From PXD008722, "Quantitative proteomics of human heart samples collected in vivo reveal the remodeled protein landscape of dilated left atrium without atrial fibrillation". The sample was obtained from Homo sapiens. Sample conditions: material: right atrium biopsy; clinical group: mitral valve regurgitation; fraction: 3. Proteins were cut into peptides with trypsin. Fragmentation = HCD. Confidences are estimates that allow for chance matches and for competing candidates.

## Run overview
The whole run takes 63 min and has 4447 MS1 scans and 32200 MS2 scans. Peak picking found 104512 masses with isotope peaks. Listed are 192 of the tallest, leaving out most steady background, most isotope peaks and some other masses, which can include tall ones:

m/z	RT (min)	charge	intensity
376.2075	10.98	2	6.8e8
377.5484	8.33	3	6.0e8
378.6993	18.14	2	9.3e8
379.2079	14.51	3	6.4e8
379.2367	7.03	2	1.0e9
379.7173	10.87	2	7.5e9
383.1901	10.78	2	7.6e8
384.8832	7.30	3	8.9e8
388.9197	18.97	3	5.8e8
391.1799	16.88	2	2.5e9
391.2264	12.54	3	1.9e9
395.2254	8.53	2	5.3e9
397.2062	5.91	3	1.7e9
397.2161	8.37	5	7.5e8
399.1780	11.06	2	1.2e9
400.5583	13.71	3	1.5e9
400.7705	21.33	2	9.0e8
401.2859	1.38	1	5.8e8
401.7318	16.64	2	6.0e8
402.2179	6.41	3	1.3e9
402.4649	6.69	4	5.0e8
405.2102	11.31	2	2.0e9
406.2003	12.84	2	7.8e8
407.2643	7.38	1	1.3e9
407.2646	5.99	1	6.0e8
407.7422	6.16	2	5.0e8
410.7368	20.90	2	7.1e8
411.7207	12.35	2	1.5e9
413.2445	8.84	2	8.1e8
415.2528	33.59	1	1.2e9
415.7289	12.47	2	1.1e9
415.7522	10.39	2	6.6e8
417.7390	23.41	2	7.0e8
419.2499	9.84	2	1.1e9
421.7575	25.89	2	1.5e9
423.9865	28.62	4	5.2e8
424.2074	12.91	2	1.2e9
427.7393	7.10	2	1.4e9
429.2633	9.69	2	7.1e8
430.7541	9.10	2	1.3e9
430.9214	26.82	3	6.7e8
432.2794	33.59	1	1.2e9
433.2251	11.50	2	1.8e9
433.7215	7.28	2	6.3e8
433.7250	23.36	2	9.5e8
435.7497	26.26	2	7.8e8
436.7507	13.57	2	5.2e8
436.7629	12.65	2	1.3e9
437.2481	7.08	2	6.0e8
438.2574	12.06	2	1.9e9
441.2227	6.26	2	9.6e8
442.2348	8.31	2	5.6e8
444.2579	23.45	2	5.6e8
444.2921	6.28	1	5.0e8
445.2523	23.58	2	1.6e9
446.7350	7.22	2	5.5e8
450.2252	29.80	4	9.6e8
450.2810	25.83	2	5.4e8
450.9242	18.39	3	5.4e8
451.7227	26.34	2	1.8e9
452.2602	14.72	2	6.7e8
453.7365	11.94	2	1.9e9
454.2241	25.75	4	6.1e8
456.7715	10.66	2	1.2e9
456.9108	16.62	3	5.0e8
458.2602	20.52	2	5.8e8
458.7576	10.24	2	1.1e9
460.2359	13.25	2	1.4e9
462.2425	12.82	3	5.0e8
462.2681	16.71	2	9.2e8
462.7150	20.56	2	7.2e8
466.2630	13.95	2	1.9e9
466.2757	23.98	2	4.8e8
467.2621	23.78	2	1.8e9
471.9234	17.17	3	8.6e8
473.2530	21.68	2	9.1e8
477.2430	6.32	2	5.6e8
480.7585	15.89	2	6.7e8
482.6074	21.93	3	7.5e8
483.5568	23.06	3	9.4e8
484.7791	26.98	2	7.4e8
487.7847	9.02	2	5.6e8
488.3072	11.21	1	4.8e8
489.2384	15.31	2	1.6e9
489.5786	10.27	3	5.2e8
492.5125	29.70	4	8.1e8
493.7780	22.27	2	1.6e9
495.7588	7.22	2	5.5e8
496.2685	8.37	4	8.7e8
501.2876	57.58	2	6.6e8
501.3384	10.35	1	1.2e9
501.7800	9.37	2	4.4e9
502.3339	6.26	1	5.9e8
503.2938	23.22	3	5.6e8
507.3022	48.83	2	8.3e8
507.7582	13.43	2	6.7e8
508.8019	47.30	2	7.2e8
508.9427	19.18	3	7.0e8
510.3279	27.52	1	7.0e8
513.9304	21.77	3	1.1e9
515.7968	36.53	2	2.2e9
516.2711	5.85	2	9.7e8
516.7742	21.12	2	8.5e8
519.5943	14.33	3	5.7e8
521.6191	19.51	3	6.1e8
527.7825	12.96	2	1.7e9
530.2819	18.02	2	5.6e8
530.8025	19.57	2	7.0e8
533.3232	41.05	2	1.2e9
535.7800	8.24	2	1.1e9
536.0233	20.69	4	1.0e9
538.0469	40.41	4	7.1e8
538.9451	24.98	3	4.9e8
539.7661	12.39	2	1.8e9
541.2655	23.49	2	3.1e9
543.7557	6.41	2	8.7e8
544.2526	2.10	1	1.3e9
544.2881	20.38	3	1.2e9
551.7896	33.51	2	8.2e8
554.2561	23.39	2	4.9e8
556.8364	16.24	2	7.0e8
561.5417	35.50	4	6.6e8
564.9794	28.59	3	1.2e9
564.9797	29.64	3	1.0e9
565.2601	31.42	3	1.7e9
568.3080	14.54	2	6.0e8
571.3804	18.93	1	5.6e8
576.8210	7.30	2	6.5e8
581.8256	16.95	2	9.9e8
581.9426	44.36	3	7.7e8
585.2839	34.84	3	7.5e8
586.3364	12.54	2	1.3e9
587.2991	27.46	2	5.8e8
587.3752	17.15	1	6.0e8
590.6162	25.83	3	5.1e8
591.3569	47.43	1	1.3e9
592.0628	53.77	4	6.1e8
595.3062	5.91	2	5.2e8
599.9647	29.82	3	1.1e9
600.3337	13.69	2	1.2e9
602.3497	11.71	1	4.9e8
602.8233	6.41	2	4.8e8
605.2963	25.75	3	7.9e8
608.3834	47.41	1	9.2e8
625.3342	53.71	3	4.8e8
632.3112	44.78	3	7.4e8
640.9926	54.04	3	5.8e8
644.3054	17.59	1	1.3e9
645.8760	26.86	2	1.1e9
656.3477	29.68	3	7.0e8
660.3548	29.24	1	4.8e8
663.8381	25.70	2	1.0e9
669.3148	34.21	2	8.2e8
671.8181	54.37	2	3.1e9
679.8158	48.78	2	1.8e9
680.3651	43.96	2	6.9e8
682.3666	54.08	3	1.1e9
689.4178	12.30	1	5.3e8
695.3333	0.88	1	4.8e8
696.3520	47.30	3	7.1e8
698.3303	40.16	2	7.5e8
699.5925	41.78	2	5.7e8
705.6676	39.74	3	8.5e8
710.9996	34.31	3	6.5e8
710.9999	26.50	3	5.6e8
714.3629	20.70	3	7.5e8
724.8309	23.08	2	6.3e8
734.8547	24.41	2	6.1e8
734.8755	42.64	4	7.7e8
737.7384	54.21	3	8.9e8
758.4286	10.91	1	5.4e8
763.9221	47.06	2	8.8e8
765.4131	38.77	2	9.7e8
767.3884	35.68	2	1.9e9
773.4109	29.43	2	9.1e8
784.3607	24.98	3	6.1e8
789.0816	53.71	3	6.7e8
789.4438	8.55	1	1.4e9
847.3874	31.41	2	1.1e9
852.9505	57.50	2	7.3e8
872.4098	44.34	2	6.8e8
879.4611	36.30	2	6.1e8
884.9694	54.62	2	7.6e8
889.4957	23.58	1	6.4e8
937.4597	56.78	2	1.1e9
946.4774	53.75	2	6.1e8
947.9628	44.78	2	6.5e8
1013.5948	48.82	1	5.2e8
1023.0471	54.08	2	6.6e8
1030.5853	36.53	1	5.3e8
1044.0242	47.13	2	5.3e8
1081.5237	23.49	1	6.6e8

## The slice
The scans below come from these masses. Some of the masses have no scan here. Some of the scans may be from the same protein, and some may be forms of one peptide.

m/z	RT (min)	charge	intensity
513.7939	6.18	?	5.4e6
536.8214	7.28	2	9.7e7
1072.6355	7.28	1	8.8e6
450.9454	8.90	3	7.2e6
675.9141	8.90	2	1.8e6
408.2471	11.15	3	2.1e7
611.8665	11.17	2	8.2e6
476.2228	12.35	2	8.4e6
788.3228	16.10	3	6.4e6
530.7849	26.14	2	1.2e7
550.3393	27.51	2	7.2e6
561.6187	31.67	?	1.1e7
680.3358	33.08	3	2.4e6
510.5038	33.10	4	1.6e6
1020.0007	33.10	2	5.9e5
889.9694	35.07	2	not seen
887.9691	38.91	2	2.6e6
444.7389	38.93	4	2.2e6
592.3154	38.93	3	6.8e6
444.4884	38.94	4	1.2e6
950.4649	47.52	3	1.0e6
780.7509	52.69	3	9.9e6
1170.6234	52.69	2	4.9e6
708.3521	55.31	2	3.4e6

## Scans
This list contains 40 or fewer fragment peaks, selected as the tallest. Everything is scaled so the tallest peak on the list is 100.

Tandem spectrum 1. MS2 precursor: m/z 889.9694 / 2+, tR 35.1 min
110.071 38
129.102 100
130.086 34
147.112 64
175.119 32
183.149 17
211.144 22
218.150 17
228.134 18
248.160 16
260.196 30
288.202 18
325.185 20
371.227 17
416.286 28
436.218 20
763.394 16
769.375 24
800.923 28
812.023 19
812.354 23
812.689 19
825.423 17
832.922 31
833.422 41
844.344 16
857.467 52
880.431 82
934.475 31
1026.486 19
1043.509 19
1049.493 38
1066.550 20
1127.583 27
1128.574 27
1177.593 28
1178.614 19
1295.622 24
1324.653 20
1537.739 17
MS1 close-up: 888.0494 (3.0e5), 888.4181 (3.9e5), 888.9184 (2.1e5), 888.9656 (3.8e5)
First choice: LKELNDW[Trp->Kynurenin]LTKTEER (good, 85%)
Interpreted peaks: 175.119 [y1] | 371.227 [b3] | 763.394 [y6] | 769.375 [y12²⁺] | 833.422 [y13²⁺] | 1066.550 [y8] | 1295.622 [y10] | 1537.739 [y12]

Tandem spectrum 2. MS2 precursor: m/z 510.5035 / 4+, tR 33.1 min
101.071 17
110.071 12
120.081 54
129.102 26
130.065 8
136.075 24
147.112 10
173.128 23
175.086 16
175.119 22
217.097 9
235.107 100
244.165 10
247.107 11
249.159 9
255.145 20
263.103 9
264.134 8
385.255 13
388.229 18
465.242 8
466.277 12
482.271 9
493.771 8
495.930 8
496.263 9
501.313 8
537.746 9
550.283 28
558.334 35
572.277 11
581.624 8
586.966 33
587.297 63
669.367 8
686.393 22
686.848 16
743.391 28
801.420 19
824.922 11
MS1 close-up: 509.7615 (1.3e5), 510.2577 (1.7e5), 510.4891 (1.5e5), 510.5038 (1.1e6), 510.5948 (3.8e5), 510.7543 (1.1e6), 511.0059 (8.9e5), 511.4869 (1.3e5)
First choice: DFQYIDRDGKDQGINVR (firm, 99%)
Interpreted peaks: 101.071 [Q immonium] | 120.081 [F immonium] | 136.075 [Y immonium] | 175.119 [y1] | 235.107 [a2] | 263.103 [b2] | 388.229 [y3] | 493.771 [y9²⁺] | 495.930 [y13³⁺] | 496.263 [y13³⁺ M+1] | 501.313 [y4] | 550.283 [y14³⁺] | 558.334 [y5] | 669.367 [y6-NH3] | 686.393 [y6] | 686.848 [y12²⁺] | 743.391 [y13²⁺] | 801.420 [y7] | 824.922 [y14²⁺]

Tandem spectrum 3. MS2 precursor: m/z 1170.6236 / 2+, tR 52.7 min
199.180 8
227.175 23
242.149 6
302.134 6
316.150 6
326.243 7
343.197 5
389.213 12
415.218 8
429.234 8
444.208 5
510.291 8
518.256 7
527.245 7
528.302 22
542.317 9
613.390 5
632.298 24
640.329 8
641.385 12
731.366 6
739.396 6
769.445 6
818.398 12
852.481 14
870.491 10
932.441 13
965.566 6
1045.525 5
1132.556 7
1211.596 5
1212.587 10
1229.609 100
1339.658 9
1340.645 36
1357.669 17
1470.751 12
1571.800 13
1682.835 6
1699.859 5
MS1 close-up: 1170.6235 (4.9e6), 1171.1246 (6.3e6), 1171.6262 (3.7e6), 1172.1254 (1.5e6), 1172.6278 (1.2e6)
First choice: LLVSDIQTIQPSLNSVNEGGQK (firm, 99%)
Interpreted peaks: 199.180 [a2] | 227.175 [b2] | 242.149 [internal-IQ] | 302.134 [internal-VSD] | 316.150 [internal-SDI] | 326.243 [b3] | 343.197 [internal-IQT] | 389.213 [y4] | 415.218 [internal-LVSD] | 444.208 [internal-SDIQ] | 510.291 [b5-H2O] | 518.256 [y5] | 528.302 [b5] | 613.390 [a6] | 632.298 [y6] | 641.385 [b6] | 731.366 [y7] | 769.445 [b7] | 818.398 [y8] | 852.481 [b8-H2O] | 870.491 [b8] | 932.441 [y9] | 965.566 [b9-H2O] | 1045.525 [y10] | 1132.556 [y11] | 1211.596 [y12-H2O] | 1212.587 [y12-NH3] | 1229.609 [y12] | 1339.658 [y13-H2O] | 1340.645 [y13-NH3] | 1357.669 [y13] | 1470.751 [y14] | 1571.800 [y15] | 1682.835 [y16-NH3] | 1699.859 [y16]

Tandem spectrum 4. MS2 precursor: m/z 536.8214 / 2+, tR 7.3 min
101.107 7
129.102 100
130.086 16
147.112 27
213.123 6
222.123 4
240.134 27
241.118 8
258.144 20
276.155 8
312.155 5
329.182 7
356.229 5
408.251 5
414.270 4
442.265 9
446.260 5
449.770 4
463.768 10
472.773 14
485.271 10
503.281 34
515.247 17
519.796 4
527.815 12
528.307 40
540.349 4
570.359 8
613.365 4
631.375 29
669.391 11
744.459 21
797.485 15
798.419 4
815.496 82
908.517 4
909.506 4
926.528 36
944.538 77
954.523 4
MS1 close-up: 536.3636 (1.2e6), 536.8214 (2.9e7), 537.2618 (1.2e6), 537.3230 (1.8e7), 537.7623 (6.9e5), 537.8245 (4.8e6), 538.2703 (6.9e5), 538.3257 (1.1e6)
First choice: KEALKGGLEK (firm, 99%)
Interpreted peaks: 101.107 [a1] | 129.102 [y1-H2O] | 130.086 [y1-NH3] | 147.112 [y1] | 240.134 [b2-H2O] | 241.118 [b2-NH3] | 258.144 [b2] | 276.155 [y2] | 312.155 [b3-NH3] | 329.182 [b3] | 356.229 [internal-LKGG] | 408.251 [y8²⁺] | 414.270 [a4] | 442.265 [b4] | 446.260 [y4] | 463.768 [b9²⁺] | 472.773 [y9²⁺] | 485.271 [y5-H2O] | 503.281 [y5] | 527.815 [precursor-H2O²⁺] | 528.307 [precursor-NH3²⁺] | 570.359 [b5] | 613.365 [y6-H2O] | 631.375 [y6] | 744.459 [y7] | 797.485 [b8] | 815.496 [y8] | 908.517 [b9-H2O] | 909.506 [b9-NH3] | 926.528 [b9] | 944.538 [y9]

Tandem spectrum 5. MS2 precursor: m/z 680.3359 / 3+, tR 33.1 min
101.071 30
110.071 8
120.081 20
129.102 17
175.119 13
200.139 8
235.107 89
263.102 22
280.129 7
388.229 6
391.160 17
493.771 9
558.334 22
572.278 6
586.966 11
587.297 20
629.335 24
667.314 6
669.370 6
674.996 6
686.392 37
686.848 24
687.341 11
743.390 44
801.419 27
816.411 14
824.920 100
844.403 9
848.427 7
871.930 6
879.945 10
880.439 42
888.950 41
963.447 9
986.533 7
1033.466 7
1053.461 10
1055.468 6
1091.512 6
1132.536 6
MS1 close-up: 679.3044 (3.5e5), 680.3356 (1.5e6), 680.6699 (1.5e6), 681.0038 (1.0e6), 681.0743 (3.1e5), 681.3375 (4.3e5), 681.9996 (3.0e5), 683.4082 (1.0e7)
The same neutral mass as scan 2, in a different charge state and at about the same time. The peaks in common include scan 2's y3, y5, y6, y7, y9²⁺, y12²⁺, y13²⁺ and y14²⁺.
First choice: DFQYIDRDGKDQGINVR (firm, 99%)
Interpreted peaks: 101.071 [Q immonium] | 120.081 [F immonium] | 175.119 [y1] | 235.107 [a2] | 263.102 [b2] | 388.229 [y3] | 391.160 [b3] | 493.771 [y9²⁺] | 558.334 [y5] | 629.335 [y11²⁺] | 669.370 [y6-NH3] | 686.392 [y6] | 686.848 [y12²⁺] | 743.390 [y13²⁺] | 801.419 [y7] | 816.411 [y14-NH3²⁺] | 824.920 [y14²⁺] | 879.945 [y15-H2O²⁺] | 880.439 [y15-NH3²⁺] | 888.950 [y15²⁺] | 986.533 [y9] | 1053.461 [b8]

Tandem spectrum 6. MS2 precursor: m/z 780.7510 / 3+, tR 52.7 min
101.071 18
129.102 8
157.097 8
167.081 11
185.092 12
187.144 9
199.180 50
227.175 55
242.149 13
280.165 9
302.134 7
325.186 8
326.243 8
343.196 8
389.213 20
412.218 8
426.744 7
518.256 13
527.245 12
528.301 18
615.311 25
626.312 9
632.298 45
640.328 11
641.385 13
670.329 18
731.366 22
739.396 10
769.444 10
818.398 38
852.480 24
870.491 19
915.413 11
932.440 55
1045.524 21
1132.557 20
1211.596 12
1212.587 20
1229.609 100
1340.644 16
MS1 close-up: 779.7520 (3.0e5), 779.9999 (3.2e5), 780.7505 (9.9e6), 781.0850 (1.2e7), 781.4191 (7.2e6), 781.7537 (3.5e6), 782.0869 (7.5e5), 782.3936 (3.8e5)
Same neutral mass as scan 3, in a different charge state and at about the same time. Recurring here: scan 3's y5, y6, y7, y8, y9, y10, y11 and y12.
First choice: LLVSDIQTIQPSLNSVNEGGQK (firm, 99%)
Interpreted peaks: 101.071 [Q immonium] | 129.102 [y1-H2O] | 157.097 [internal-PS-CO] | 167.081 [internal-PS-H2O] | 185.092 [internal-PS] | 199.180 [a2] | 227.175 [b2] | 242.149 [internal-IQ] | 302.134 [internal-VSD] | 325.186 [internal-IQT-H2O] | 326.243 [b3] | 343.196 [internal-IQT] | 389.213 [y4] | 412.218 [internal-PSLN] | 518.256 [y5] | 528.301 [b5] | 615.311 [y12²⁺] | 632.298 [y6] | 641.385 [b6] | 670.329 [y13-H2O²⁺] | 731.366 [y7] | 769.444 [b7] | 818.398 [y8] | 852.480 [b8-H2O] | 870.491 [b8] | 915.413 [y9-NH3] | 932.440 [y9] | 1045.524 [y10] | 1132.557 [y11] | 1211.596 [y12-H2O] | 1212.587 [y12-NH3] | 1229.609 [y12] | 1340.644 [y13-NH3]

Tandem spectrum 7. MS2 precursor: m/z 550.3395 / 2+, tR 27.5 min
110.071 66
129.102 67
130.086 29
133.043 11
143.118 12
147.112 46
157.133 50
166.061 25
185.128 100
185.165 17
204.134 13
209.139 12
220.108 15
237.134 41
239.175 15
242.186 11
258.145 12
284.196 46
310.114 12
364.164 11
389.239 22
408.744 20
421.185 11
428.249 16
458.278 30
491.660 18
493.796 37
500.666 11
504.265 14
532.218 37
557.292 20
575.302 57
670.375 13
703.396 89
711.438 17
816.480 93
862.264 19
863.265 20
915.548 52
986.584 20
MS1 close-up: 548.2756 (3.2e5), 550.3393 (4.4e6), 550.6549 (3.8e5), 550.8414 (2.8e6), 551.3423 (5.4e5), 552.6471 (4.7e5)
First choice: LAVLKADLEK (firm, 99%)
Interpreted peaks: 129.102 [y1-H2O] | 130.086 [y1-NH3] | 147.112 [y1] | 157.133 [a2] | 185.128 [b2] | 242.186 [internal-LK] | 258.145 [y2-H2O] | 284.196 [b3] | 389.239 [y3] | 408.744 [y7²⁺] | 428.249 [internal-LKAD] | 458.278 [y8²⁺] | 493.796 [y9²⁺] | 504.265 [y4] | 557.292 [y5-H2O] | 575.302 [y5] | 703.396 [y6] | 711.438 [b7] | 816.480 [y7] | 915.548 [y8] | 986.584 [y9]

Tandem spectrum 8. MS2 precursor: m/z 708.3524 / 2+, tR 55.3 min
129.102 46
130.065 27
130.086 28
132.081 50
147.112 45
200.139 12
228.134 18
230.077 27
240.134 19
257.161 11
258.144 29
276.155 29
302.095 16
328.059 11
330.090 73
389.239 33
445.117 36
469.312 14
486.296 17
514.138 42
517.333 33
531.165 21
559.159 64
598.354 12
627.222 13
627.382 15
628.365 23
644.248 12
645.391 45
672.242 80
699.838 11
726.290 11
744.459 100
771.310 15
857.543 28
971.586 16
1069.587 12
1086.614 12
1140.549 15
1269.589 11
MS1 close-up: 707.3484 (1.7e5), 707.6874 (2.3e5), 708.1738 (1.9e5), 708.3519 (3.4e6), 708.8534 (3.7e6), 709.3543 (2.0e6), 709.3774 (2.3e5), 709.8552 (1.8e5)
First choice: C[Pyro-carbamidomethyl]WDNLVQKLEK (fair, 75%)
Interpreted peaks: 129.102 [y1-H2O] | 130.086 [y1-NH3] | 147.112 [y1] | 200.139 [internal-NL-CO] | 228.134 [internal-NL] | 230.077 [internal-DN] | 257.161 [internal-QK] | 258.144 [y2-H2O] | 276.155 [y2] | 302.095 [a2] | 330.090 [b2] | 389.239 [y3] | 445.117 [b3] | 469.312 [internal-LVQK] | 486.296 [y8²⁺] | 517.333 [y4] | 531.165 [a4] | 559.159 [b4] | 627.382 [y5-H2O] | 628.365 [y5-NH3] | 644.248 [a5] | 645.391 [y5] | 672.242 [b5] | 699.838 [precursor-NH3²⁺] | 744.459 [y6] | 771.310 [b6] | 857.543 [y7] | 971.586 [y8] | 1069.587 [y9-NH3] | 1086.614 [y9] | 1140.549 [b9] | 1269.589 [b10]

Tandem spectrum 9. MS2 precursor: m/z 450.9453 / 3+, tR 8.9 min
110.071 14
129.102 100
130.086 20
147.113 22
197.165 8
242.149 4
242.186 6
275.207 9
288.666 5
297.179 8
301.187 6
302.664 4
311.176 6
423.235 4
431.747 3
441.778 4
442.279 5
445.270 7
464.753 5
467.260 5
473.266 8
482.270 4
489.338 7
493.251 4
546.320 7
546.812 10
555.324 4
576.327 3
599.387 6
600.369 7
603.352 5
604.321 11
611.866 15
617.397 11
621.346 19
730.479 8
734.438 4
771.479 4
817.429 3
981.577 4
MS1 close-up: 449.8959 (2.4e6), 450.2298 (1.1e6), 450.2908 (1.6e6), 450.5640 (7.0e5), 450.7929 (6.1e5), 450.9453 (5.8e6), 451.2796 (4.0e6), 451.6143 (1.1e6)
First choice: KIQNHIQTLKK (firm, 99%)
Interpreted peaks: 110.071 [H immonium] | 129.102 [y1-H2O] | 130.086 [y1-NH3] | 147.113 [y1] | 242.149 [internal-IQ] | 242.186 [b2] | 275.207 [y2] | 302.664 [b5-NH3²⁺] | 311.176 [b5²⁺] | 423.235 [b7-NH3²⁺] | 431.747 [b7²⁺] | 445.270 [precursor-NH3³⁺] | 467.260 [b4-NH3] | 473.266 [b8-H2O²⁺] | 482.270 [b8²⁺] | 489.338 [y4] | 493.251 [internal-IQNH] | 546.320 [y9-H2O²⁺] | 546.812 [y9-NH3²⁺] | 555.324 [y9²⁺] | 599.387 [y5-H2O] | 600.369 [y5-NH3] | 603.352 [y10-NH3²⁺] | 604.321 [b5-NH3] | 611.866 [y10²⁺] | 617.397 [y5] | 621.346 [b5] | 730.479 [y6] | 981.577 [y8]

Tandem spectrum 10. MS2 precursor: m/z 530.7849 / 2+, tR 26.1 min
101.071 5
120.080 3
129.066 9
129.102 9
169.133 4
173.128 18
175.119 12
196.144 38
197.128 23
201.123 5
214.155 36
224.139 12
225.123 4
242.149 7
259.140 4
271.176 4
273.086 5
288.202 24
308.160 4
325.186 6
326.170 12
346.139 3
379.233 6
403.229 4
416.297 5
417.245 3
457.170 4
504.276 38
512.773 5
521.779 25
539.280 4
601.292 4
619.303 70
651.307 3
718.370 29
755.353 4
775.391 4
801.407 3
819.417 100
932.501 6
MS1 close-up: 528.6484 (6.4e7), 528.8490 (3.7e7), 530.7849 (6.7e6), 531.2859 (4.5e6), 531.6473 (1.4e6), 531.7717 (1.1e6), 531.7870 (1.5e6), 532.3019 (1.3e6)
First choice: QITVDSEIR (firm, 99%)
Interpreted peaks: 101.071 [a1] | 173.128 [internal-TV-CO] | 175.119 [y1] | 201.123 [internal-TV] | 214.155 [a2] | 224.139 [b2-H2O] | 225.123 [b2-NH3] | 242.149 [b2] | 271.176 [y2-NH3] | 288.202 [y2] | 325.186 [b3-H2O] | 326.170 [b3-NH3] | 417.245 [y3] | 504.276 [y4] | 521.779 [precursor-H2O²⁺] | 539.280 [b5-H2O] | 601.292 [y5-H2O] | 619.303 [y5] | 718.370 [y6] | 755.353 [b7-H2O] | 801.407 [y7-H2O] | 819.417 [y7] | 932.501 [y8]

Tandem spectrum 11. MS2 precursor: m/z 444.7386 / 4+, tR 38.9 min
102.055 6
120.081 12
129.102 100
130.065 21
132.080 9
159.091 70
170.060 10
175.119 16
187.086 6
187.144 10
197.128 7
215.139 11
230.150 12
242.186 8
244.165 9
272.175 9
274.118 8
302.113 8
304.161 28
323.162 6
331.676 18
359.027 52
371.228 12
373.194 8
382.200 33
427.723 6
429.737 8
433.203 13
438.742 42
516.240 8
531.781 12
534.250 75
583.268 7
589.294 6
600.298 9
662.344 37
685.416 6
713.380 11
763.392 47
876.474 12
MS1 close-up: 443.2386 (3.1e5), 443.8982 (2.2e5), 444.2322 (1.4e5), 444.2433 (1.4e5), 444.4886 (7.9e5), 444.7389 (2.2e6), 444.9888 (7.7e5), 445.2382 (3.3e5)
First choice: LKELNDWLTKTEER as its M+1 isotope (firm, 99%)
Interpreted peaks: 102.055 [E immonium] | 159.091 [W immonium] | 175.119 [y1] | 187.144 [internal-LT-CO] | 197.128 [internal-LT-H2O] | 215.139 [internal-LT] | 230.150 [internal-TK] | 242.186 [b2] | 274.118 [internal-DW-CO] | 302.113 [internal-DW] | 304.161 [y2] | 323.162 [y5-NH3²⁺] | 331.676 [y5²⁺] | 371.228 [b3] | 373.194 [y6-H2O²⁺] | 382.200 [y6²⁺] | 429.737 [y7-H2O²⁺] | 433.203 [y3] | 438.742 [y7²⁺] | 516.240 [y4-H2O] | 531.781 [y8²⁺] | 534.250 [y4] | 589.294 [y9²⁺] | 662.344 [y5] | 713.380 [b6] | 763.392 [y6] | 876.474 [y7]

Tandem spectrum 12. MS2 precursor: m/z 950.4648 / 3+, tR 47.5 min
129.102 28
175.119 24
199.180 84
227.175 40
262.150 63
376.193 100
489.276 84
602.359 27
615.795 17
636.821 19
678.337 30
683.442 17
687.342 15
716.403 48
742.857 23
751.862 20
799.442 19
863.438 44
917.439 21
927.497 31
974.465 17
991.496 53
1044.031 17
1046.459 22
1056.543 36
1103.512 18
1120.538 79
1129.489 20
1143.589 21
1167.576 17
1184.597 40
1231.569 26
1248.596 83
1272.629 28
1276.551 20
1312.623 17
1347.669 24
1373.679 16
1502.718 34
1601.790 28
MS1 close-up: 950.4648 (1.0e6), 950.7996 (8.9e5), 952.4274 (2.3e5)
First choice: LIGTGKLSEDEETEVQEQM[Oxidation]NLLNSR (firm, 99%)
Interpreted peaks: 175.119 [y1] | 199.180 [a2] | 227.175 [b2] | 262.150 [y2] | 376.193 [y3] | 489.276 [y4] | 602.359 [y5] | 615.795 [y10-H2O²⁺] | 636.821 [b12²⁺] | 678.337 [b13-H2O²⁺] | 683.442 [b7] | 687.342 [b13²⁺] | 716.403 [y6] | 742.857 [b14-H2O²⁺] | 751.862 [b14²⁺] | 799.442 [y7-CH4SO] | 863.438 [y7] | 927.497 [y8-CH4SO] | 974.465 [y8-NH3] | 991.496 [y8] | 1056.543 [y9-CH4SO] | 1103.512 [y9-NH3] | 1120.538 [y9] | 1143.589 [b11] | 1184.597 [y10-CH4SO] | 1231.569 [y10-NH3] | 1248.596 [y10] | 1272.629 [b12] | 1347.669 [y11] | 1373.679 [b13] | 1502.718 [b14] | 1601.790 [b15]

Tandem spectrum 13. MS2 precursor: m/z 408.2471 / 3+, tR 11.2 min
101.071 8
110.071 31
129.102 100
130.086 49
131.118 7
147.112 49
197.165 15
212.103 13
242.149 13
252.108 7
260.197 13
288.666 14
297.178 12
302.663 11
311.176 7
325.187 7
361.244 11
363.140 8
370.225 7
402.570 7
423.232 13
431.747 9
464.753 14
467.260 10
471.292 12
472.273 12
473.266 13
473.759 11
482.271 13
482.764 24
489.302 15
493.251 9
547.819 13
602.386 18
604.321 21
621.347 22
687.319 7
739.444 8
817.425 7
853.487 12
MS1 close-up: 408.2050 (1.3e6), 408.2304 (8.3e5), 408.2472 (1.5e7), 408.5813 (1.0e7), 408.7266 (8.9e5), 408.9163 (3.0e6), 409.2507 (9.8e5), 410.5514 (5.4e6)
Compared with scan 9, the neutral mass is about 128.09 Da lighter. Shared peaks include that scan's b5, b5²⁺, b7²⁺, b8²⁺ and y1. Shifted by that mass, divided by the ion's charge: scan 9's y4 to 361.244 (y3 here), y5 to 489.302 (y4 here), y6 to 602.386 (y5 here), y8 to 853.487 (y7 here), y10²⁺ to 547.819 (y9²⁺ here).
First choice: KIQNHIQTLK (firm, 99%)
Interpreted peaks: 101.071 [Q immonium] | 110.071 [H immonium] | 129.102 [y1-H2O] | 130.086 [y1-NH3] | 147.112 [y1] | 242.149 [internal-IQ] | 252.108 [internal-NH] | 260.197 [y2] | 302.663 [b5-NH3²⁺] | 311.176 [b5²⁺] | 361.244 [y3] | 370.225 [y6²⁺] | 402.570 [precursor-NH3³⁺] | 423.232 [b7-NH3²⁺] | 431.747 [b7²⁺] | 467.260 [b4-NH3] | 471.292 [y4-H2O] | 472.273 [y4-NH3] | 473.266 [b8-H2O²⁺] | 473.759 [b8-NH3²⁺] | 482.271 [b8²⁺] | 482.764 [y8-NH3²⁺] | 489.302 [y4] | 493.251 [internal-IQNH] | 547.819 [y9²⁺] | 602.386 [y5] | 604.321 [b5-NH3] | 621.347 [b5] | 739.444 [y6] | 853.487 [y7]

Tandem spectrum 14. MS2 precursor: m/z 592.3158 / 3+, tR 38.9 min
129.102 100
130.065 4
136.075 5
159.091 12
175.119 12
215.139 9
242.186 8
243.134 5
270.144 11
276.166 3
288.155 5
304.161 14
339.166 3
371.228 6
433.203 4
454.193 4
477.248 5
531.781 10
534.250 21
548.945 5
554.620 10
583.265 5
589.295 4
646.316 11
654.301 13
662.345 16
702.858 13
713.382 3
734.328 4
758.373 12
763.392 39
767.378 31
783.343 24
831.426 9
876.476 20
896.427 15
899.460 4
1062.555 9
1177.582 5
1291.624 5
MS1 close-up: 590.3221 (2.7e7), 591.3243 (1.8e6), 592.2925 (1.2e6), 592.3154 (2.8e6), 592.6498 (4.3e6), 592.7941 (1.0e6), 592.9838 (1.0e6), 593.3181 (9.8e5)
Relative to scan 1, this peptide measures about 4.00 Da lighter. Shared peaks include that scan's b3, y1 and y6. Shifted by that mass, divided by the ion's charge: scan 1's y8 to 1062.555, y10 to 1291.624, y12²⁺ to 767.378, y13²⁺ to 831.426.
First choice: LKELNDWLTKTEER (firm, 99%)
Interpreted peaks: 159.091 [W immonium] | 175.119 [y1] | 215.139 [internal-LT] | 242.186 [b2] | 243.134 [internal-EL] | 304.161 [y2] | 371.228 [b3] | 433.203 [y3] | 531.781 [y8²⁺] | 534.250 [y4] | 554.620 [y13³⁺] | 589.295 [y9²⁺] | 646.316 [y10²⁺] | 662.345 [y5] | 702.858 [y11²⁺] | 713.382 [b6] | 758.373 [y12-H2O²⁺] | 763.392 [y6] | 767.378 [y12²⁺] | 831.426 [y13²⁺] | 876.476 [y7] | 899.460 [b7] | 1062.555 [y8] | 1177.582 [y9] | 1291.624 [y10]

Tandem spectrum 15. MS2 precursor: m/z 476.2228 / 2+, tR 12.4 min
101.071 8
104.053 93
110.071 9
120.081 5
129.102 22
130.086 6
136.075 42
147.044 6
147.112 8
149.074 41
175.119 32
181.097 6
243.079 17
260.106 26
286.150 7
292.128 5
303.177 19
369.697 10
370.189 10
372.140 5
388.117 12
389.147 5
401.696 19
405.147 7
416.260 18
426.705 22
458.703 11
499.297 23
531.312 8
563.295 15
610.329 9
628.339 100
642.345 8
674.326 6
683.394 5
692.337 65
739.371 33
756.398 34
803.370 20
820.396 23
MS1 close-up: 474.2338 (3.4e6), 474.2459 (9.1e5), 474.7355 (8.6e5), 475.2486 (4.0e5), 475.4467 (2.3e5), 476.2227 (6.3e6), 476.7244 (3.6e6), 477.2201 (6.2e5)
First choice: MQEM[Oxidation]LQR (firm, 99%)
Interpreted peaks: 101.071 [Q immonium] | 104.053 [M immonium] | 175.119 [y1] | 243.079 [b2-NH3] | 260.106 [b2] | 286.150 [y2-NH3] | 303.177 [y2] | 389.147 [b3] | 401.696 [y6-H2O²⁺] | 416.260 [y3] | 499.297 [y4-CH4SO] | 563.295 [y4] | 628.339 [y5-CH4SO] | 674.326 [y5-H2O] | 692.337 [y5] | 756.398 [y6-CH4SO] | 803.370 [y6-NH3] | 820.396 [y6]

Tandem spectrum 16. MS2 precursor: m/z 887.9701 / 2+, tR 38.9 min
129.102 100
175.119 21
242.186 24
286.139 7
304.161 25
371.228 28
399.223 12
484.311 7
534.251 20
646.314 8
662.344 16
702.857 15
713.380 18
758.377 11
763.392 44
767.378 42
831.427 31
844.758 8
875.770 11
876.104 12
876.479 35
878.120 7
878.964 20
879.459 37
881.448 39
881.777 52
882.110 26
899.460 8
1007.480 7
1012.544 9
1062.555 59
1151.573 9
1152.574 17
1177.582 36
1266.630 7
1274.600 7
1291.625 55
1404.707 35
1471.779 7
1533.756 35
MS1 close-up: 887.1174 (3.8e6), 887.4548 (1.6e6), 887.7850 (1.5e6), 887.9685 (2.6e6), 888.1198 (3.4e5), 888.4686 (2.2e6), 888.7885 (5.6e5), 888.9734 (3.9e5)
The same neutral mass as scan 14, at another charge and at about the same time. Shared peaks include scan 14's y7, y8, y9, y10, y10²⁺, y11²⁺, y12²⁺ and y13²⁺.
First choice: LKELNDWLTKTEER (firm, 99%)
Interpreted peaks: 175.119 [y1] | 242.186 [b2] | 304.161 [y2] | 371.228 [b3] | 484.311 [b4] | 534.251 [y4] | 646.314 [y10²⁺] | 662.344 [y5] | 702.857 [y11²⁺] | 713.380 [b6] | 758.377 [y12-H2O²⁺] | 763.392 [y6] | 767.378 [y12²⁺] | 831.427 [y13²⁺] | 876.479 [y7] | 878.964 [precursor-H2O²⁺] | 879.459 [precursor-NH3²⁺] | 881.448 [b7-H2O] | 899.460 [b7] | 1012.544 [b8] | 1062.555 [y8] | 1177.582 [y9] | 1274.600 [y10-NH3] | 1291.625 [y10] | 1404.707 [y11] | 1471.779 [b12] | 1533.756 [y12]

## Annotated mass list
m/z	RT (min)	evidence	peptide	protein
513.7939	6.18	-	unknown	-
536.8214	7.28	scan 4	KEALKGGLEK	DMD
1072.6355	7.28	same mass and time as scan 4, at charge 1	KEALKGGLEK	DMD
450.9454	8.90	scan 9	KIQNHIQTLKK	DMD
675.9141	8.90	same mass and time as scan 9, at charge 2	KIQNHIQTLKK	DMD
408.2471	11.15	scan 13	KIQNHIQTLK	DMD
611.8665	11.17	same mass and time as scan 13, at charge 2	KIQNHIQTLK	DMD
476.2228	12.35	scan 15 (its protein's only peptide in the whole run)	MQEM[Oxidation]LQR	SEPTIN5 (rests on one peptide)
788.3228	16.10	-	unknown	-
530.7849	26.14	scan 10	QITVDSEIR	DMD
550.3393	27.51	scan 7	LAVLKADLEK	DMD
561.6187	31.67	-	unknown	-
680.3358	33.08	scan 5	DFQYIDRDGKDQGINVR	EPN2
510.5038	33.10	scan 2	DFQYIDRDGKDQGINVR	EPN2
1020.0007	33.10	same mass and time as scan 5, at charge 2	DFQYIDRDGKDQGINVR	EPN2
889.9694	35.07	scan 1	LKELNDW[Trp->Kynurenin]LTKTEER	DMD
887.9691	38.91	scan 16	LKELNDWLTKTEER	DMD
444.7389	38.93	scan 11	LKELNDWLTKTEER as its M+1 isotope	DMD
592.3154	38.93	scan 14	LKELNDWLTKTEER	DMD
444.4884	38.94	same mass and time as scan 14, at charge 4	LKELNDWLTKTEER	DMD
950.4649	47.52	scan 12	LIGTGKLSEDEETEVQEQM[Oxidation]NLLNSR	DMD
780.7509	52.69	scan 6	LLVSDIQTIQPSLNSVNEGGQK	DMD
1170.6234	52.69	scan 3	LLVSDIQTIQPSLNSVNEGGQK	DMD
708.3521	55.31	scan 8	C[Pyro-carbamidomethyl]WDNLVQKLEK (uncertain)	DMD, if the peptide is right

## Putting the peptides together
- Scans 1, 3, 4, 6, 7, 9, 10, 11, 12, 13, 14 and 16: 8 peptides of Dystrophin (DMD, P11532). These scans cover residues 406-430, 457-470, 603-612, 713-721, 1052-1062, 1093-1114 and 1149-1158 of its 3685 residues. Scan 8 may belong here too.